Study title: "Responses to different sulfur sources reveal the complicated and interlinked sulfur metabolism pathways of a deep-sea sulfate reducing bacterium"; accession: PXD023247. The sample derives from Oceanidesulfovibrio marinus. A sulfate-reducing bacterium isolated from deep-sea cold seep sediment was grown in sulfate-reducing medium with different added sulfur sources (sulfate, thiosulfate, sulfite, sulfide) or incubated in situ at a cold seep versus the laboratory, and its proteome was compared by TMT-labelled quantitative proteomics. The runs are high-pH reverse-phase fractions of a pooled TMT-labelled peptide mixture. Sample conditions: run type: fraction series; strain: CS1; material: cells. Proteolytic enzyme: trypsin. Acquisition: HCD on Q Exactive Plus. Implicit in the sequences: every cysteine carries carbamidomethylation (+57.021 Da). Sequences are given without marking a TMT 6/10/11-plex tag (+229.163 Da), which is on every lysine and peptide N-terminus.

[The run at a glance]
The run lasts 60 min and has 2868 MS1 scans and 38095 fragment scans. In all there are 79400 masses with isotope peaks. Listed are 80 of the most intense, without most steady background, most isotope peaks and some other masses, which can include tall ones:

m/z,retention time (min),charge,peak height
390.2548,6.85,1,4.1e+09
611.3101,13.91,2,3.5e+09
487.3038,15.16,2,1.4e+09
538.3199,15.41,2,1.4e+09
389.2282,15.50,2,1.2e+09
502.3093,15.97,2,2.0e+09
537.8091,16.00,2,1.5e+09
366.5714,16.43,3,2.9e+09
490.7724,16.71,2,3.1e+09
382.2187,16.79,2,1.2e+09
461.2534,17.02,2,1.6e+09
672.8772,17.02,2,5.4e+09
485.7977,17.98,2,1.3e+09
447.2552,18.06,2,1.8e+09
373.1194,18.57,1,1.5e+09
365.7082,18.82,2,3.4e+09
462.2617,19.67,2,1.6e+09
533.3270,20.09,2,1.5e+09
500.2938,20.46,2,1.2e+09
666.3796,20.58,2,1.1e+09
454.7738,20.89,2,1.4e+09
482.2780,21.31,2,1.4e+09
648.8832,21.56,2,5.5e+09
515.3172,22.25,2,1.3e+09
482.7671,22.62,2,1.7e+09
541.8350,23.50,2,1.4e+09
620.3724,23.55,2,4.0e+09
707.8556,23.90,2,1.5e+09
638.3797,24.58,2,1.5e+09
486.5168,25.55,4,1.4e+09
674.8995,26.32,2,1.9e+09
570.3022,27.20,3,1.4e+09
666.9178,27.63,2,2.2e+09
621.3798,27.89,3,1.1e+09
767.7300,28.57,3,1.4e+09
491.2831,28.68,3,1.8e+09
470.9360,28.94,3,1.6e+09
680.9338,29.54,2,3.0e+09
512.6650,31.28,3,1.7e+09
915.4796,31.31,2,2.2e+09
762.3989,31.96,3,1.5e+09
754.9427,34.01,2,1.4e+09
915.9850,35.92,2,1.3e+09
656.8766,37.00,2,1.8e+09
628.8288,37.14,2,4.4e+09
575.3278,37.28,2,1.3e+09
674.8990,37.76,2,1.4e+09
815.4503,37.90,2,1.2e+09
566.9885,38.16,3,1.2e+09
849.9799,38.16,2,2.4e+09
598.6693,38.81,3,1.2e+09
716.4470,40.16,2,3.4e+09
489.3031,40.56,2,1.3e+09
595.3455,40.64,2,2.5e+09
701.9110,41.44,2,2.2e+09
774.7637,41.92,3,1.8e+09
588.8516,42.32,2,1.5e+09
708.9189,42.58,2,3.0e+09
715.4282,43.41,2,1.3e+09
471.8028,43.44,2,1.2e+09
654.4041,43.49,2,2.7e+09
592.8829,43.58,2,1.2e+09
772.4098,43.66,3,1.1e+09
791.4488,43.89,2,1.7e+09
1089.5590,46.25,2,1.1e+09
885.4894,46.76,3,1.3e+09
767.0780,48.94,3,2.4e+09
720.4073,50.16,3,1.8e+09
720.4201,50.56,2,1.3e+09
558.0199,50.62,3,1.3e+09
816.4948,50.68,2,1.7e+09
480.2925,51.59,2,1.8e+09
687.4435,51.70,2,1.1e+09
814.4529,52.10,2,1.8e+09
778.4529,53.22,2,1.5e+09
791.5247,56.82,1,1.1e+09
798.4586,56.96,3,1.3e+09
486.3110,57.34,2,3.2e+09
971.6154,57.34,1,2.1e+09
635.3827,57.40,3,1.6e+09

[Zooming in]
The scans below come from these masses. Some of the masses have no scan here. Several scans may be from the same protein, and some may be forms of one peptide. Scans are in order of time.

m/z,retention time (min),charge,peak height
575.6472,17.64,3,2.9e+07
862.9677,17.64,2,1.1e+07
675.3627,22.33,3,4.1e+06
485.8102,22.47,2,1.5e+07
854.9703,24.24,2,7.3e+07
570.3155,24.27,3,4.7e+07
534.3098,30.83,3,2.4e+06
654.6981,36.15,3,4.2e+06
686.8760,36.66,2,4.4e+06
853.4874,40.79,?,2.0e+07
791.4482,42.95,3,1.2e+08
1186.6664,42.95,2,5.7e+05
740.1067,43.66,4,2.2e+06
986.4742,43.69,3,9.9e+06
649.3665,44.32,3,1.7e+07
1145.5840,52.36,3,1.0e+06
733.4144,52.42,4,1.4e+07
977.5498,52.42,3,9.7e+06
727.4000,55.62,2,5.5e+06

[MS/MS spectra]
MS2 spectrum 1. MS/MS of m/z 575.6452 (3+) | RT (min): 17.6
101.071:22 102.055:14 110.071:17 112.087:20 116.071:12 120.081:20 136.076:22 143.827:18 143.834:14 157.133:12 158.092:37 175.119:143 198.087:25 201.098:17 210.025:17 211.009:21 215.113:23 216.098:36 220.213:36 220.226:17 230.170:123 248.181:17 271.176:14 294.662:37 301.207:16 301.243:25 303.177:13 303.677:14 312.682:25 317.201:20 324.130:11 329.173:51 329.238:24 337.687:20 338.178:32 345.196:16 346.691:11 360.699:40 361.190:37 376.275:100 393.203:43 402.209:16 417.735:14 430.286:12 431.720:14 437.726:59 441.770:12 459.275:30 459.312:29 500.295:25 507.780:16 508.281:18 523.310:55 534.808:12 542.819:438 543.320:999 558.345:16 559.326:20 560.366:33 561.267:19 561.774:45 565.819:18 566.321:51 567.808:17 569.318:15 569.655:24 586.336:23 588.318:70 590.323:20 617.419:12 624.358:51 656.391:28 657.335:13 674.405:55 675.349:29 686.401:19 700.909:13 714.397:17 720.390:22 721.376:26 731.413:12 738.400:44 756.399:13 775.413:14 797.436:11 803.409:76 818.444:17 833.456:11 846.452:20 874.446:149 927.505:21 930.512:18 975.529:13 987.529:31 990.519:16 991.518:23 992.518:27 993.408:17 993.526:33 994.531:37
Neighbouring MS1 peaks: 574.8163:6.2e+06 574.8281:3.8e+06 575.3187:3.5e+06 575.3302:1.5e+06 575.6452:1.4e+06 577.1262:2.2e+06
Candidate sequences:
  TQESQALNTM[Oxidation]K | 99%
Peak identities:
101.071 → Q immonium
102.055 → E immonium
230.170 → cleaved tag
303.677 → y3-H2O++
312.682 → y3++
360.699 → y4-H2O++
361.190 → y4-NH3++
376.275 → y1
417.735 → y5-NH3++
459.275 → b2
459.312 → y2-CH4SO
523.310 → y2
588.318 → b3
624.358 → y3
657.335 → b4-H2O
674.405 → y4-CH4SO
675.349 → b4
720.390 → y4-H2O
721.376 → y4-NH3
738.400 → y4
775.413 → a5
803.409 → b5
846.452 → a6
874.446 → b6
987.529 → b7

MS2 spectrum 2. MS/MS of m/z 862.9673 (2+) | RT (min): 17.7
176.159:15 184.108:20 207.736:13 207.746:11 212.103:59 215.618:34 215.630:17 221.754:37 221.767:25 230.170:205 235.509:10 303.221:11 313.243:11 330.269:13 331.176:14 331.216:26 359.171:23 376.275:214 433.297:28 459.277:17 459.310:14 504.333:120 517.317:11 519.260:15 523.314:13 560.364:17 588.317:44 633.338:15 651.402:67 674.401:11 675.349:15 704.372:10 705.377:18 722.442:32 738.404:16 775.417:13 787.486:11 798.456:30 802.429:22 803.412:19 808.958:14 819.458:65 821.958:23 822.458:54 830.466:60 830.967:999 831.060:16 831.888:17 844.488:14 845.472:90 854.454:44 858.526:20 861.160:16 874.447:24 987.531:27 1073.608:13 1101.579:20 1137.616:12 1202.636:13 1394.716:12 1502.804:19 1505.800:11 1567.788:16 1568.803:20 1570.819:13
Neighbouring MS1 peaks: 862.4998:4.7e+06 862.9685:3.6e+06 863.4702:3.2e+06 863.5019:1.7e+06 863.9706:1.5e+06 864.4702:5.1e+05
Same neutral mass as scan 1, at another charge and at about the same time. Recurring here: scan 1's b3, b4, b5, b6, b7, y1, y2 and y4.
Candidate sequences:
  TQESQALNTM[Oxidation]K | 99%
Peak identities:
230.170 → cleaved tag
303.221 → a1
331.216 → b1
376.275 → y1
459.277 → b2
459.310 → y2-CH4SO
523.314 → y2
560.364 → y3-CH4SO
588.317 → b3
674.401 → y4-CH4SO
675.349 → b4
738.404 → y4
775.417 → a5
787.486 → y5-CH4SO
803.412 → b5
830.967 → parent-CH4SO++
854.454 → parent-NH3++
858.526 → y6-CH4SO
874.447 → b6
987.531 → b7
1101.579 → b8
1137.616 → y8
1202.636 → b9
1394.716 → y10

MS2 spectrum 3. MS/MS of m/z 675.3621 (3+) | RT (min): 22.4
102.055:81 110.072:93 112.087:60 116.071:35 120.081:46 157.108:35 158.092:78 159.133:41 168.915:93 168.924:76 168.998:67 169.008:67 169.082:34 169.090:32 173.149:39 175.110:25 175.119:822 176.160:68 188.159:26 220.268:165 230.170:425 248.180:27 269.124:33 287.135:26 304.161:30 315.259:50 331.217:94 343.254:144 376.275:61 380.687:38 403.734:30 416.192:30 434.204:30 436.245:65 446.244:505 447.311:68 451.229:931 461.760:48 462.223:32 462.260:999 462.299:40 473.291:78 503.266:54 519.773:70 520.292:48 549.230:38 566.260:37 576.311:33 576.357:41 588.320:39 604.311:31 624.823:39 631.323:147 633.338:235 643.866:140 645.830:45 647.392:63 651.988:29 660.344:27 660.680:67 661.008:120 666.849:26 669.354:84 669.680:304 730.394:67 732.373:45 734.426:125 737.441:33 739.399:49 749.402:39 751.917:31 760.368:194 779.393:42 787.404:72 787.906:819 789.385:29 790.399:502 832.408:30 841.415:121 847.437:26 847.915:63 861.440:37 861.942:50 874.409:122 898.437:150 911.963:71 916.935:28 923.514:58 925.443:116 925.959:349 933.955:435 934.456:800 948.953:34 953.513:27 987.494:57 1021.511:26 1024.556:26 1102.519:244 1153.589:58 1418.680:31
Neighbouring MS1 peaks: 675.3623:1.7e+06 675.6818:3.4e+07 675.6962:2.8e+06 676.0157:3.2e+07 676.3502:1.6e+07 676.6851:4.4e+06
Candidate sequences:
  LPPAESEAEHSAEAK | 90%
Peak identities:
102.055 → E immonium
110.072 → H immonium
230.170 → cleaved tag
315.259 → a1
343.254 → b1
376.275 → y1
436.245 → y6++
447.311 → y2
576.357 → y3
645.830 → b10++
647.392 → y4
669.354 → parent-H2O+++
669.680 → parent-NH3+++
734.426 → y5
737.441 → b5
789.385 → b13++
832.408 → y14-H2O++
841.415 → y14++
953.513 → b7
1024.556 → b8
1153.589 → b9

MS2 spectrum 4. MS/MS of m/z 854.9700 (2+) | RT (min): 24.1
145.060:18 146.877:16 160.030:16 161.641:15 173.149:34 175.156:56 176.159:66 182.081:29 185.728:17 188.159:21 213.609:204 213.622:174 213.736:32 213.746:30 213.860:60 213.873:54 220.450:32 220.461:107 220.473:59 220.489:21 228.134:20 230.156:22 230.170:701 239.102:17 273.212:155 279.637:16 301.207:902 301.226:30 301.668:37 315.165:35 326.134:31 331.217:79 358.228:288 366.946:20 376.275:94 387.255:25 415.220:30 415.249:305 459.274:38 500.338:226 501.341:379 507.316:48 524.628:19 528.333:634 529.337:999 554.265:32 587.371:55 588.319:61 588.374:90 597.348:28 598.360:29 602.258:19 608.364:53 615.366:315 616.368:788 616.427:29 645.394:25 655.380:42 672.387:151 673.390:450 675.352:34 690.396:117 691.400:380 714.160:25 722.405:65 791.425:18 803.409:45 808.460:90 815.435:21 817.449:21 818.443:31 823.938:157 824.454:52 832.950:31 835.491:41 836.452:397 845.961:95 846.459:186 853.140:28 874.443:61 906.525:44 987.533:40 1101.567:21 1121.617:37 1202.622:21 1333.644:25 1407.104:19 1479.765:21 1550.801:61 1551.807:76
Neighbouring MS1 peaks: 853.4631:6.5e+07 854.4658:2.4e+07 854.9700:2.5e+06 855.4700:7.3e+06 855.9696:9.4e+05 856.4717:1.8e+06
Compared with scan 1, this peptide measures about 15.99 Da lighter. Recurring here: scan 1's b2, b3, b4, b5, b6, b7 and y1. Moved by the same mass: scan 1's y2 to 507.316, y3 to 608.364, y4 to 722.405.
Candidate sequences:
  TQESQALNTMK | 90%
Peak identities:
230.170 → cleaved tag
331.217 → b1
376.275 → y1
459.274 → b2
507.316 → y2
588.319 → b3
608.364 → y3
675.352 → b4
722.405 → y4
803.409 → b5
835.491 → y5
845.961 → parent-H2O++
846.459 → parent-NH3++
874.443 → b6
906.525 → y6
987.533 → b7
1101.567 → b8
1121.617 → y8
1202.622 → b9

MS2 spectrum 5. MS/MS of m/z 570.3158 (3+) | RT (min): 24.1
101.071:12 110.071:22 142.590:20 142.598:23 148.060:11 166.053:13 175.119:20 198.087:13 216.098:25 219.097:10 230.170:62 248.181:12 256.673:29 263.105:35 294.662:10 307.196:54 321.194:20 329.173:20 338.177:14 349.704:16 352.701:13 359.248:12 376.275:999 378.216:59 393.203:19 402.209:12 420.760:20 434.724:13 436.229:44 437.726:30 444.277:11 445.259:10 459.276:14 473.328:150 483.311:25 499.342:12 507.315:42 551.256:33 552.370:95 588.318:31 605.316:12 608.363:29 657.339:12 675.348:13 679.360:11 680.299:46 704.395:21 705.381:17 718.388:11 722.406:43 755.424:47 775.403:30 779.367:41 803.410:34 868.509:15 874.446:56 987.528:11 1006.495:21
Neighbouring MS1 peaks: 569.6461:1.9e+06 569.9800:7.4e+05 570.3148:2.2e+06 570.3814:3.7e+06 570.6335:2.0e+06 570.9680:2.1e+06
Same neutral mass as scan 4, at another charge and at about the same time. The peaks in common include scan 4's b4, b5, b6, b7, y1, y2, y3 and y4.
Candidate sequences:
  TQESQALNTMK | 99%
Peak identities:
101.071 → Q immonium
198.087 → internal-SQ-H2O
216.098 → internal-SQ
230.170 → cleaved tag
352.701 → y4-H2O++
359.248 → y1-NH3
376.275 → y1
459.276 → b2
507.315 → y2
588.318 → b3
608.363 → y3
657.339 → b4-H2O
675.348 → b4
704.395 → y4-H2O
705.381 → y4-NH3
722.406 → y4
803.410 → b5
874.446 → b6
987.528 → b7

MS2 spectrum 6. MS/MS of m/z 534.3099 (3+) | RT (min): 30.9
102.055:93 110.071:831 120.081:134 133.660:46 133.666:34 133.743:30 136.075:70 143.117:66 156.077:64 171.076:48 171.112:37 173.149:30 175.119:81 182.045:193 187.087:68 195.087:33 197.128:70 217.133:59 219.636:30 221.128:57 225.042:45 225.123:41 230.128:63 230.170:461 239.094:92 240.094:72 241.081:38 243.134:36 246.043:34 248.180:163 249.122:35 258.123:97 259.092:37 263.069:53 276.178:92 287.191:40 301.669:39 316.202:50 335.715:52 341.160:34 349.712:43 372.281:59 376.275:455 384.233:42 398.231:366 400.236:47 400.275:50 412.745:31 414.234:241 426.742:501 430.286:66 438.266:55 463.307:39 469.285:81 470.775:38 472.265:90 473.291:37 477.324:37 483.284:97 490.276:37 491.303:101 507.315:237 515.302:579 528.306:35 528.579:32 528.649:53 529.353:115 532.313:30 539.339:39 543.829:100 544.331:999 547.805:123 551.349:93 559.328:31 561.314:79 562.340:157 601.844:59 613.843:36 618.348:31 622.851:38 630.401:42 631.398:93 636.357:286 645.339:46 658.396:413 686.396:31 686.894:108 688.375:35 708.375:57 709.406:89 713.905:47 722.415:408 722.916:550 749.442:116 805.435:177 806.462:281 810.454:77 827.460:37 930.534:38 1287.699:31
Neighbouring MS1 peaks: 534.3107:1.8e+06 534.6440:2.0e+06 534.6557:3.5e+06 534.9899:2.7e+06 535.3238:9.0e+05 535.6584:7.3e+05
Candidate sequences:
  SIVEHGLEMK | 99%
Peak identities:
102.055 → E immonium
110.071 → H immonium
230.170 → cleaved tag
376.275 → y1
398.231 → b5++
426.742 → b6++
430.286 → b2
472.265 → y6++
483.284 → b7++
507.315 → y2
528.306 → parent-H2O+++
529.353 → b3
547.805 → b8++
618.348 → y3-H2O
630.401 → a4
636.357 → y3
658.396 → b4
749.442 → y4
806.462 → y5

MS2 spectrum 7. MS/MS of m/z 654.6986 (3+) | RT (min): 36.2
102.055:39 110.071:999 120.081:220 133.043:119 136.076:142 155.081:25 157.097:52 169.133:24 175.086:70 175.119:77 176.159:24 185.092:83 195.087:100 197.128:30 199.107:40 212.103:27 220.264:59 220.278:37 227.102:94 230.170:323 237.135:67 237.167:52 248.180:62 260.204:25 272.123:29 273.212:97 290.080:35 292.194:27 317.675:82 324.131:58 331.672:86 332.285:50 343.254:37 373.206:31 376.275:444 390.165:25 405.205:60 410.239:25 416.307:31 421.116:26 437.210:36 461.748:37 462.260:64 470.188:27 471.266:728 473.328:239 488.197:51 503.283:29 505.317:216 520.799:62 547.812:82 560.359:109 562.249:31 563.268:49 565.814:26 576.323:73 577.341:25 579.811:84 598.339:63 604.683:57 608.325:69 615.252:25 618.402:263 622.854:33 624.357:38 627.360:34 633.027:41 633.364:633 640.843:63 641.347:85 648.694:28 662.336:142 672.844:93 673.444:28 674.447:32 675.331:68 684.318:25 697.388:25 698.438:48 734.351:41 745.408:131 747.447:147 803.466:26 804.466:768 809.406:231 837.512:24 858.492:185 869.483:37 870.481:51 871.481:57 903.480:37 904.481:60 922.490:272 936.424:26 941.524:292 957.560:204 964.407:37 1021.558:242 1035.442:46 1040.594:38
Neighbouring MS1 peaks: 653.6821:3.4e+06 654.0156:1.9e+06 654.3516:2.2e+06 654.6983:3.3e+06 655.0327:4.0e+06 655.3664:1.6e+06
Candidate sequences:
  GM[Oxidation]EVFLVHGELEK | 99%
Peak identities:
102.055 → E immonium
110.071 → H immonium
120.081 → F immonium
195.087 → internal-HG
230.170 → cleaved tag
237.135 → internal-VH
324.131 → internal-HGE
376.275 → y1
462.260 → y6-H2O++
471.266 → y6++
505.317 → y2
520.799 → y7++
563.268 → b3
577.341 → y8++
579.811 → b8++
598.339 → b4-CH4SO
608.325 → b9++
618.402 → y3
633.364 → parent-CH4SO+++
648.694 → parent-H2O+++
662.336 → b4
672.844 → b10++
745.408 → b5-CH4SO
747.447 → y4
804.466 → y5
809.406 → b5
858.492 → b6-CH4SO
904.481 → b6-H2O
922.490 → b6
941.524 → y6
957.560 → b7-CH4SO
1021.558 → b7
1040.594 → y7

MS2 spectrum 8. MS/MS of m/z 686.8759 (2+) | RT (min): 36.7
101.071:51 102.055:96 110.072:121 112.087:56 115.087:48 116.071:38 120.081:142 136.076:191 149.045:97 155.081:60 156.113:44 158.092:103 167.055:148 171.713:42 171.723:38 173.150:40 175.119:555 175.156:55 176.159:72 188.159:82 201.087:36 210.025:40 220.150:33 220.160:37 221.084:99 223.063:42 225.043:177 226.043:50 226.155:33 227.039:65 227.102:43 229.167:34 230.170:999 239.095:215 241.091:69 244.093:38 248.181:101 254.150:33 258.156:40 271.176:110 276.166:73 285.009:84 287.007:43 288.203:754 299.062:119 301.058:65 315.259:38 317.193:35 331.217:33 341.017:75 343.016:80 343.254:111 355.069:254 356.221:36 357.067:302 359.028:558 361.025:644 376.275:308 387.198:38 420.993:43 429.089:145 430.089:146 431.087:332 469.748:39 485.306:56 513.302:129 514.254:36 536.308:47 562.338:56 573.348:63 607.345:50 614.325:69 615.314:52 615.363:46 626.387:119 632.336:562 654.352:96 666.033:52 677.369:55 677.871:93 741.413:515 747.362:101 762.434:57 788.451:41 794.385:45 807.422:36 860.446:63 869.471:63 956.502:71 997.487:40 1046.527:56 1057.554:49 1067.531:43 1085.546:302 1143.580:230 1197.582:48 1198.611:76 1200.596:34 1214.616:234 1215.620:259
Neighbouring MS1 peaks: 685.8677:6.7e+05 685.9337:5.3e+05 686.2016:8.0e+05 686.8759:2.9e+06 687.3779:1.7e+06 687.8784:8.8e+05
Candidate sequences:
  PWIDQSELR | 99%
Peak identities:
101.071 → Q immonium
102.055 → E immonium
112.087 → R-NH3 immonium
158.092 → y1-NH3
175.119 → y1
230.170 → cleaved tag
271.176 → y2-NH3
288.203 → y2
485.306 → a2
513.302 → b2
614.325 → y5-H2O
615.314 → y5-NH3
626.387 → b3
632.336 → y5
677.871 → parent-H2O++
741.413 → b4
747.362 → y6
860.446 → y7
869.471 → b5
956.502 → b6
1046.527 → y8
1057.554 → a7
1067.531 → b7-H2O
1085.546 → b7

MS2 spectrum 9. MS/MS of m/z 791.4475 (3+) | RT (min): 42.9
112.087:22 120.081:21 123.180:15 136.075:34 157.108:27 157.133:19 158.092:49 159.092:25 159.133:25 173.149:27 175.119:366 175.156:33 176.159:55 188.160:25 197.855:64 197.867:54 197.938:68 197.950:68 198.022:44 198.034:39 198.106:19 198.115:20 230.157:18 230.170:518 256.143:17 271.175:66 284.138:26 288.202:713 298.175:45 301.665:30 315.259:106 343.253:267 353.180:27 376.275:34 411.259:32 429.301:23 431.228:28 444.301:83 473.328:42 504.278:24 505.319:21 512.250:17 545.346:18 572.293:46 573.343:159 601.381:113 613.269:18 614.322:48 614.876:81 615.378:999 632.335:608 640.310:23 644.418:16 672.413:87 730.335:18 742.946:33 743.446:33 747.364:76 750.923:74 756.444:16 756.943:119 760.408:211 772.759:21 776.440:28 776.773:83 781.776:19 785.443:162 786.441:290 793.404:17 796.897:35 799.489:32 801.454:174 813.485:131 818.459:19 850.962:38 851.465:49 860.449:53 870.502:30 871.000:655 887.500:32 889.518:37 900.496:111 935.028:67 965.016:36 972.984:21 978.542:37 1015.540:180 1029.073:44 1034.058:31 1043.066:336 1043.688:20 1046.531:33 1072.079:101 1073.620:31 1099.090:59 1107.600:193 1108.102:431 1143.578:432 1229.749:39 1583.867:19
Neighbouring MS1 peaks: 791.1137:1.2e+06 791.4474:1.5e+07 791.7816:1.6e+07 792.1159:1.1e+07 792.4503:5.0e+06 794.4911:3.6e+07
Relative to scan 8, this peptide measures about 999.58 Da heavier. The peaks in common include that scan's y1, y2, y5, y6, y7 and y8.
Candidate sequences:
  LTEVEAKPWIDQSELR | 99%
Peak identities:
112.087 → R-NH3 immonium
157.108 → y1-H2O
158.092 → y1-NH3
159.092 → W immonium
175.119 → y1
230.170 → cleaved tag
256.143 → internal-PW-CO
271.175 → y2-NH3
284.138 → internal-PW
288.202 → y2
315.259 → a1
343.253 → b1
429.301 → internal-AK
444.301 → b2
504.278 → y4
512.250 → internal-PWID
545.346 → a3
572.293 → y9++
573.343 → b3
614.322 → y5-H2O
615.378 → b7++
632.335 → y5
640.310 → internal-PWIDQ
644.418 → a4
672.413 → b4
730.335 → y6-NH3
747.364 → y6
750.923 → y10++
756.943 → b9++
785.443 → parent-H2O+++
786.441 → y11++
801.454 → b5
813.485 → b10++
850.962 → y12++
851.465 → y12++ 13C
860.449 → y7
871.000 → b11++
900.496 → y13++
935.028 → b12++
965.016 → y14++
978.542 → b13++
1015.540 → y15++
1034.058 → b14-H2O++
1043.066 → b14++
1046.531 → y8
1143.578 → y9
1229.749 → b7

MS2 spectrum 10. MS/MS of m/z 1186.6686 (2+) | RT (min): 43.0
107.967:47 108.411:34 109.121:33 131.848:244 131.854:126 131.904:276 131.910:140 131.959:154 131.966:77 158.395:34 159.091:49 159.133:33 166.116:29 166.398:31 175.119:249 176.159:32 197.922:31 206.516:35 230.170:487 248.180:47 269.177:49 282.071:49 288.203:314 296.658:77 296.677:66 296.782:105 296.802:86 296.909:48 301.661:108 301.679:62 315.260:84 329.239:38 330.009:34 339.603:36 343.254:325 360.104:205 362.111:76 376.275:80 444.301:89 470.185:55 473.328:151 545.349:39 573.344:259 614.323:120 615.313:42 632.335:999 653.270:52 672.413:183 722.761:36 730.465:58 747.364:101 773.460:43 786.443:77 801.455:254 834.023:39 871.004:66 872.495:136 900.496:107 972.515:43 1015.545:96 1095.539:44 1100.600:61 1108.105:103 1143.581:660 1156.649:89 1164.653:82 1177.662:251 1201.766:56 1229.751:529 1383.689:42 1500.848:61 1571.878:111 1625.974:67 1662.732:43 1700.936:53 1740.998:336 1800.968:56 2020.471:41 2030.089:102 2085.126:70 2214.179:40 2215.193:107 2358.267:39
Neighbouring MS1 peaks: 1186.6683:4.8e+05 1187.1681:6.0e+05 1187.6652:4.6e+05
Same neutral mass as scan 9, in a different charge state and at about the same time. Recurring here: that scan's y1, y2, y5, y6, y9, y11++, y13++ and y15++.
Candidate sequences:
  LTEVEAKPWIDQSELR | 99%
Peak identities:
159.091 → W immonium
175.119 → y1
230.170 → cleaved tag
288.203 → y2
315.260 → a1
343.254 → b1
444.301 → b2
545.349 → a3
573.344 → b3
614.323 → y5-H2O
615.313 → y5-NH3
632.335 → y5
672.413 → b4
747.364 → y6
773.460 → a5
786.443 → y11++
801.455 → b5
871.004 → b11++
872.495 → b6
900.496 → y13++
1015.545 → y15++
1143.581 → y9
1177.662 → parent-H2O++
1229.751 → b7
1500.848 → y10
1571.878 → y11
1625.974 → b10
1700.936 → y12
1740.998 → b11
2030.089 → y15
2085.126 → b14

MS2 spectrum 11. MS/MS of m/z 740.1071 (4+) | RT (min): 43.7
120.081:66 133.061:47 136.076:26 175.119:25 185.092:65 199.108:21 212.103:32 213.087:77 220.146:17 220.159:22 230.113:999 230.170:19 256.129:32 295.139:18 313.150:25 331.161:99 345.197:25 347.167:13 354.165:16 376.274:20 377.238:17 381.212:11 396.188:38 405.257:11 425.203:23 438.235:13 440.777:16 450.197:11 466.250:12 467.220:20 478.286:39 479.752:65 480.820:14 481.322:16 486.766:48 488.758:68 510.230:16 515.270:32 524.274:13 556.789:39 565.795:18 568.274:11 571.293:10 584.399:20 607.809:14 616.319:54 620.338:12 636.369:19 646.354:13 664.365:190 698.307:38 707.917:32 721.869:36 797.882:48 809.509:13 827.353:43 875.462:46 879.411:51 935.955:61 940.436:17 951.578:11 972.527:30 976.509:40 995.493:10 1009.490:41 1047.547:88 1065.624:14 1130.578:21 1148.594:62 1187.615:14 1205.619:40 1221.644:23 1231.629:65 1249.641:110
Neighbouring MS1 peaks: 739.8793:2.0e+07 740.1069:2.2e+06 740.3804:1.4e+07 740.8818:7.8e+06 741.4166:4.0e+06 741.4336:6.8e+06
Candidate sequences:
  DPEQPSEDRPVDYLFIESTYGDR | 90%
Peak identities:
120.081 → F immonium
136.076 → Y immonium
175.119 → y1
230.170 → cleaved tag
345.197 → b1
347.167 → y3
510.230 → y4
571.293 → b3
698.307 → y6
797.882 → b12++
827.353 → y7
879.411 → b13++
935.955 → b14++
940.436 → y8
1009.490 → b15++

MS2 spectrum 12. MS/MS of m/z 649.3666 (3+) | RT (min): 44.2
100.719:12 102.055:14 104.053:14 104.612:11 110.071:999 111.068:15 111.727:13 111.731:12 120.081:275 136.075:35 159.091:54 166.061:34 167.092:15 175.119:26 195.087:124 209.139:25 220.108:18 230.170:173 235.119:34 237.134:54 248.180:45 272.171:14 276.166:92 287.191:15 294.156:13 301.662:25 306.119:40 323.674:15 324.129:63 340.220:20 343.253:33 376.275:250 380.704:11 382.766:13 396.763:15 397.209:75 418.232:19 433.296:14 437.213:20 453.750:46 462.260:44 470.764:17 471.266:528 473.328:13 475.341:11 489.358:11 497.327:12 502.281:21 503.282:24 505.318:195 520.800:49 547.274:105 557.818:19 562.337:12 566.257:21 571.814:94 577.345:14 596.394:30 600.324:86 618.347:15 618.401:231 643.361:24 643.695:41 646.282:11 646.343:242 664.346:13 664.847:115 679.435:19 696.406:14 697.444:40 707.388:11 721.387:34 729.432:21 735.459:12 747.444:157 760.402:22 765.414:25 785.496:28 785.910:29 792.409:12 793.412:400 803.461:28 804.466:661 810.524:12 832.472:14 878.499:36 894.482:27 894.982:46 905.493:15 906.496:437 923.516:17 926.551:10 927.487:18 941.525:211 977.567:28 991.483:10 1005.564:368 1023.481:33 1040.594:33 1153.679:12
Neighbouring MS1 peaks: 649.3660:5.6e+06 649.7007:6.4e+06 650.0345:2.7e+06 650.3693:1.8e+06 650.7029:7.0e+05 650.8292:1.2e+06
Compared with scan 7, the neutral mass is about 16.00 Da lighter. Shared peaks include that scan's y3, y4, y5, y6, y6++, y7, y7++ and y8++. Shifted by that mass: that scan's b3 to 547.274, b4 to 646.343, b5 to 793.412, b6 to 906.496, b7 to 1005.564.
Candidate sequences:
  GMEVFLVHGELEK | 99%
Peak identities:
102.055 → E immonium
104.053 → M immonium
110.071 → H immonium
120.081 → F immonium
167.092 → internal-HG-CO
195.087 → internal-HG
209.139 → internal-VH-CO
230.170 → cleaved tag
237.134 → internal-VH
287.191 → b1
294.156 → internal-VHG
306.119 → internal-HGE-H2O
324.129 → internal-HGE
376.275 → y1
418.232 → b2
437.213 → internal-HGEL
462.260 → y6-H2O++
471.266 → y6++
505.318 → y2
520.800 → y7++
547.274 → b3
571.814 → b8++
577.345 → y8++
600.324 → b9++
618.347 → a4
618.401 → y3
643.361 → parent-H2O+++
643.695 → parent-NH3+++
646.343 → b4
664.847 → b10++
721.387 → b11++
729.432 → y4-H2O
747.444 → y4
765.414 → a5
785.910 → b12++
793.412 → b5
804.466 → y5
878.499 → a6
906.496 → b6
923.516 → y6-H2O
941.525 → y6
977.567 → a7
1005.564 → b7
1040.594 → y7
1153.679 → y8

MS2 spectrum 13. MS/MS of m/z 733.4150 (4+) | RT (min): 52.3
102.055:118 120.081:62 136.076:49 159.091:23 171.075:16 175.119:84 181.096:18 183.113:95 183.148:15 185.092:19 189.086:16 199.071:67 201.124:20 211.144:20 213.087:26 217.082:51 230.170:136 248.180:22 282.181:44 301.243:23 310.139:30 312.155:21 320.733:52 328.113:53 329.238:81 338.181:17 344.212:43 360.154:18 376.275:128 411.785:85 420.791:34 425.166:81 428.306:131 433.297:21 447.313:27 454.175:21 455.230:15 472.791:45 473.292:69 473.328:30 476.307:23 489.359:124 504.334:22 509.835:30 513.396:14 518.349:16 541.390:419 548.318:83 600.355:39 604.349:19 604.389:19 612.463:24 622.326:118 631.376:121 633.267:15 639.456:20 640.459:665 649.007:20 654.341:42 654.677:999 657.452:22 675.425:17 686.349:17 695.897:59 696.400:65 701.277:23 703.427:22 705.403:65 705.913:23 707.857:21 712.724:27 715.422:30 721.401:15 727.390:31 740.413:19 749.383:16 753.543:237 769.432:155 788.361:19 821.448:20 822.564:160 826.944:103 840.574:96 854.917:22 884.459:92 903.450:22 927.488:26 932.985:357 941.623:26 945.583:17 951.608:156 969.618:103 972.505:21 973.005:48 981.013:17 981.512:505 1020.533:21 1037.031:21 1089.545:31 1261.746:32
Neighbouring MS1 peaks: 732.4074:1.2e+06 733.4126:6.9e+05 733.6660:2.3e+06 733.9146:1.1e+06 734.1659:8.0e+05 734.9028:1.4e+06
Candidate sequences:
  VVLVLSEPPDDFEGGEIKPIYR | 99%
Peak identities:
102.055 → E immonium
120.081 → F immonium
136.076 → Y immonium
175.119 → y1
183.113 → internal-LS-H2O
183.148 → internal-PI-CO
185.092 → internal-PD-CO
189.086 → internal-SE-CO
199.071 → internal-SE-H2O
201.124 → internal-LS
211.144 → internal-PI
213.087 → internal-PD
217.082 → internal-SE
230.170 → cleaved tag
301.243 → a1
310.139 → internal-PPD
328.113 → internal-PDD
329.238 → b1
338.181 → y2
425.166 → internal-PPDD
428.306 → b2
509.835 → y6++
513.396 → a3
541.390 → b3
548.318 → y4
612.463 → a4
622.326 → y14+++
631.376 → y9++
640.459 → b4
654.677 → y15+++
695.897 → y10++
696.400 → y10++ 13C
701.277 → internal-PPDDFE
753.543 → b5
769.432 → y11++
822.564 → b6-H2O
826.944 → y12++
840.574 → b6
884.459 → y13++
932.985 → y14++
941.623 → a7
951.608 → b7-H2O
969.618 → b7
972.505 → y15-H2O++
973.005 → y15-NH3++
981.512 → y15++
1037.031 → y16-H2O++
1089.545 → y17++
1261.746 → y9

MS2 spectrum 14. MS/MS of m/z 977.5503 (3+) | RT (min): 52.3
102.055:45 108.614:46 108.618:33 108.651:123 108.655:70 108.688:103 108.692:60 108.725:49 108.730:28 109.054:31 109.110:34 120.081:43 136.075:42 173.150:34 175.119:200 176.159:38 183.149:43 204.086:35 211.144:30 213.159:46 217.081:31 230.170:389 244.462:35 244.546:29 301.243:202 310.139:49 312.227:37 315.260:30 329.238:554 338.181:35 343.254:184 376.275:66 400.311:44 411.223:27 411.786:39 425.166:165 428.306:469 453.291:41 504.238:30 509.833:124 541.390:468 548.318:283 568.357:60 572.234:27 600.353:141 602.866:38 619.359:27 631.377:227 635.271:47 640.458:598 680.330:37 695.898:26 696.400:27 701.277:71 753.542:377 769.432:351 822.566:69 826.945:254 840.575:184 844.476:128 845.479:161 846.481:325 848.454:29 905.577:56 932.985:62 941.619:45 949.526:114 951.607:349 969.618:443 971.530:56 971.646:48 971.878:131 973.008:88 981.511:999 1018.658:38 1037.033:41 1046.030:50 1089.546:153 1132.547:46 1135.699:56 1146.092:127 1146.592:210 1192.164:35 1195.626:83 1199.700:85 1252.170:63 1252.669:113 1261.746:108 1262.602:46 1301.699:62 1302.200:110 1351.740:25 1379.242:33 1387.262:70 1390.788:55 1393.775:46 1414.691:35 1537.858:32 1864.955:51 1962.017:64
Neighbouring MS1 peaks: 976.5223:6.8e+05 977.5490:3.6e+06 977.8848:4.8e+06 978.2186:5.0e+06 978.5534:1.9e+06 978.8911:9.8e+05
The same neutral mass as scan 13, in a different charge state and at about the same time. The peaks in common include that scan's y9, y9++, y10++, y11++, y12++, y14++, y15++ and y17++.
Candidate sequences:
  VVLVLSEPPDDFEGGEIKPIYR | 99%
Peak identities:
102.055 → E immonium
120.081 → F immonium
136.075 → Y immonium
175.119 → y1
183.149 → internal-PI-CO
211.144 → internal-PI
213.159 → internal-VL
217.081 → internal-SE
230.170 → cleaved tag
301.243 → a1
310.139 → internal-PPD
312.227 → internal-VLV
329.238 → b1
338.181 → y2
400.311 → a2
425.166 → internal-PPDD
428.306 → b2
453.291 → y5++
509.833 → y6++
541.390 → b3
548.318 → y4
572.234 → internal-PPDDF
602.866 → y8++
631.377 → y9++
640.458 → b4
695.898 → y10++
696.400 → y10++ 13C
701.277 → internal-PPDDFE
753.542 → b5
769.432 → y11++
822.566 → b6-H2O
826.945 → y12++
840.575 → b6
905.577 → y5
932.985 → y14++
941.619 → a7
951.607 → b7-H2O
969.618 → b7
971.878 → parent-NH3+++
981.511 → y15++
1018.658 → y6
1037.033 → y16-H2O++
1046.030 → y16++
1089.546 → y17++
1146.092 → y18++
1146.592 → y18++ 13C
1192.164 → b18++
1195.626 → y19++
1252.170 → y20++
1252.669 → y20++ 13C
1261.746 → y9
1301.699 → y21++
1302.200 → y21++ 13C
1390.788 → y10
1393.775 → b11
1537.858 → y11
1864.955 → y14
1962.017 → y15

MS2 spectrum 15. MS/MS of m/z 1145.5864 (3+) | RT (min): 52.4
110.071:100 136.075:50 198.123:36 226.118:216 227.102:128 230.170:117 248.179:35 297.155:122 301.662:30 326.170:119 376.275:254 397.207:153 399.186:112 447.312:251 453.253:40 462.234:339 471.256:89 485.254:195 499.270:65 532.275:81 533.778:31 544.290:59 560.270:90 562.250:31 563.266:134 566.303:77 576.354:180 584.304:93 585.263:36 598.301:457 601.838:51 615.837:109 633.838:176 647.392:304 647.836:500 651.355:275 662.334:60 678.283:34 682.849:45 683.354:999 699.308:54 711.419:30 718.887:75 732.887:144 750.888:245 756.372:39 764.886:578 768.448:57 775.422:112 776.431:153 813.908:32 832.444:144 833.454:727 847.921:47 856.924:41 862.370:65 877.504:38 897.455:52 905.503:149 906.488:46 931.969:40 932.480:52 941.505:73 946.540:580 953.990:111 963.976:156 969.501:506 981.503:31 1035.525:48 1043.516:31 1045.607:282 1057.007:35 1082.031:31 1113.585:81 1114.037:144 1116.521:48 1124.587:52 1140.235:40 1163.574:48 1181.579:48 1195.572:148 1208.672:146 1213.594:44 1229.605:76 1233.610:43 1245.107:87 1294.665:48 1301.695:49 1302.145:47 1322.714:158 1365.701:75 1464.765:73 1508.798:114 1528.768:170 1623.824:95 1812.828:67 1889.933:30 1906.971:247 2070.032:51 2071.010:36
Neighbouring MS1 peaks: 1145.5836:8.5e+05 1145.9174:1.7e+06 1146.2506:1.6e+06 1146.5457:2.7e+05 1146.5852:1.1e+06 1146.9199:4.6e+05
Candidate sequences:
  AM[Oxidation]DVIGHPEVAYPSVDWNYVLGEAEAK | 99%
Peak identities:
110.071 → H immonium
136.075 → Y immonium
227.102 → internal-PE
230.170 → cleaved tag
326.170 → internal-PEV
376.275 → y1
397.207 → internal-PEVA
399.186 → internal-PSVD
447.312 → y2
485.254 → b7++
499.270 → b3-CH4SO
533.778 → b8++
560.270 → internal-PEVAY
563.266 → b3
576.354 → y3
585.263 → internal-PSVDW
598.301 → b9++
647.392 → y4
647.836 → b10++
662.334 → b4
683.354 → b11++
699.308 → internal-PSVDWN
711.419 → b5-CH4SO
764.886 → b12++
768.448 → b6-CH4SO
775.422 → b5
776.431 → y5
832.444 → b6
833.454 → y6
847.921 → b14-H2O++
856.924 → b14++
897.455 → b15-H2O++
905.503 → b7-CH4SO
941.505 → a7
946.540 → y7
953.990 → y15++
963.976 → b16++
969.501 → b7
1035.525 → y16++
1045.607 → y8
1057.007 → b17++
1114.037 → b18++
1195.572 → b19++
1208.672 → y9
1233.610 → y20++
1245.107 → b20++
1294.665 → b10
1301.695 → b11-CH4SO
1302.145 → y21++
1322.714 → y10
1365.701 → b11
1464.765 → b12-CH4SO
1508.798 → y11
1528.768 → b12
1623.824 → y12
1889.933 → y15-NH3
1906.971 → y15
2070.032 → y16

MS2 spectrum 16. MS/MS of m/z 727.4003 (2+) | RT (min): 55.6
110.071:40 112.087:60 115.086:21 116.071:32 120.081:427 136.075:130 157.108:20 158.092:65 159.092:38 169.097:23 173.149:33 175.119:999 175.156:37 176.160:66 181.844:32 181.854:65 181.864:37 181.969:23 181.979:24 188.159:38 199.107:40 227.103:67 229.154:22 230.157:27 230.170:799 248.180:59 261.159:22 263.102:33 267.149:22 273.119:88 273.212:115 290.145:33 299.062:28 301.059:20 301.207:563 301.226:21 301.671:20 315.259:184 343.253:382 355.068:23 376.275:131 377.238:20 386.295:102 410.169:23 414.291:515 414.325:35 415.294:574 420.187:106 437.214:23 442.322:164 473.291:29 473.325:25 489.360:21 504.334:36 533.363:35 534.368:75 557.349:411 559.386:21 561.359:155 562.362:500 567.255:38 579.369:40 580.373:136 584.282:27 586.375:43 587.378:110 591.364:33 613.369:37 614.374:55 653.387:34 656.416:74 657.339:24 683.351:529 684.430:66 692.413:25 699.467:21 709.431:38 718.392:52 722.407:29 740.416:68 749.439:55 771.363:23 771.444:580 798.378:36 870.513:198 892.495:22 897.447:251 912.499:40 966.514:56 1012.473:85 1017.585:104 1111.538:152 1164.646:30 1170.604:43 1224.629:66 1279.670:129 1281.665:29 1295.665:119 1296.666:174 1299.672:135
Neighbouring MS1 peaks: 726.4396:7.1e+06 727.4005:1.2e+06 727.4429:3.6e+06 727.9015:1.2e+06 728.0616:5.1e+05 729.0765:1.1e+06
Candidate sequences:
  LVDVDVFFDR | 99%
Peak identities:
112.087 → R-NH3 immonium
120.081 → F immonium
157.108 → y1-H2O
158.092 → y1-NH3
175.119 → y1
230.170 → cleaved tag
263.102 → internal-FD
273.119 → y2-NH3
290.145 → y2
315.259 → a1
343.253 → b1
410.169 → internal-FFD
414.325 → a2
420.187 → y3-NH3
437.214 → y3
442.322 → b2
557.349 → b3
567.255 → y4-NH3
584.282 → y4
656.416 → b4
683.351 → y5
718.392 → parent-H2O++
771.444 → b5
798.378 → y6
870.513 → b6
897.447 → y7
1012.473 → y8
1017.585 → b7
1111.538 → y9
1164.646 → b8
1279.670 → b9

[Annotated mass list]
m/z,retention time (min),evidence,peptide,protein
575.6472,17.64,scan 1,TQESQALNTM[Oxidation]K,MBL fold metallo-hydrolase (A0A6P1ZHB3)
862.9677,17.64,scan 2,TQESQALNTM[Oxidation]K,MBL fold metallo-hydrolase (A0A6P1ZHB3)
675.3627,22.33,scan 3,LPPAESEAEHSAEAK,PSP1 C-terminal domain-containing protein (A0A6P1ZKU7)
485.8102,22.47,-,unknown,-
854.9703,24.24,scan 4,TQESQALNTMK,MBL fold metallo-hydrolase (A0A6P1ZHB3)
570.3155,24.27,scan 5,TQESQALNTMK,MBL fold metallo-hydrolase (A0A6P1ZHB3)
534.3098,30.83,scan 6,SIVEHGLEMK,PSP1 C-terminal domain-containing protein (A0A6P1ZKU7)
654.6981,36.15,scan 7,GM[Oxidation]EVFLVHGELEK,MBL fold metallo-hydrolase (A0A6P1ZHB3)
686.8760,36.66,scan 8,PWIDQSELR,MBL fold metallo-hydrolase (A0A6P1ZHB3)
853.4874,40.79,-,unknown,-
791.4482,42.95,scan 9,LTEVEAKPWIDQSELR,MBL fold metallo-hydrolase (A0A6P1ZHB3)
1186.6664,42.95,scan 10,LTEVEAKPWIDQSELR,MBL fold metallo-hydrolase (A0A6P1ZHB3)
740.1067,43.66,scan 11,DPEQPSEDRPVDYLFIESTYGDR,MBL fold metallo-hydrolase (A0A6P1ZHB3)
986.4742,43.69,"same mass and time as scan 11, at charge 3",DPEQPSEDRPVDYLFIESTYGDR,MBL fold metallo-hydrolase (A0A6P1ZHB3)
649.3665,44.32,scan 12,GMEVFLVHGELEK,MBL fold metallo-hydrolase (A0A6P1ZHB3)
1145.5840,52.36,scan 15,AM[Oxidation]DVIGHPEVAYPSVDWNYVLGEAEAK,MBL fold metallo-hydrolase (A0A6P1ZHB3)
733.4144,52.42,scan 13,VVLVLSEPPDDFEGGEIKPIYR,PSP1 C-terminal domain-containing protein (A0A6P1ZKU7)
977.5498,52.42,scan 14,VVLVLSEPPDDFEGGEIKPIYR,PSP1 C-terminal domain-containing protein (A0A6P1ZKU7)
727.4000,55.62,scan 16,LVDVDVFFDR,PSP1 C-terminal domain-containing protein (A0A6P1ZKU7)

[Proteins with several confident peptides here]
- Scans 1, 2, 4, 5, 7, 8, 9, 10, 11, 12 and 15: 6 peptides of MBL fold metallo-hydrolase (DQK91_08175, A0A6P1ZHB3). These scans cover residues 205-227, 332-342, 435-447, 479-505 and 513-528 of its 545 residues.
- Scans 3, 6, 13, 14 and 16: 4 peptides of PSP1 C-terminal domain-containing protein (DQK91_08150, A0A6P1ZKU7). These scans cover residues 44-65, 92-111 and 438-452 of its 548 residues.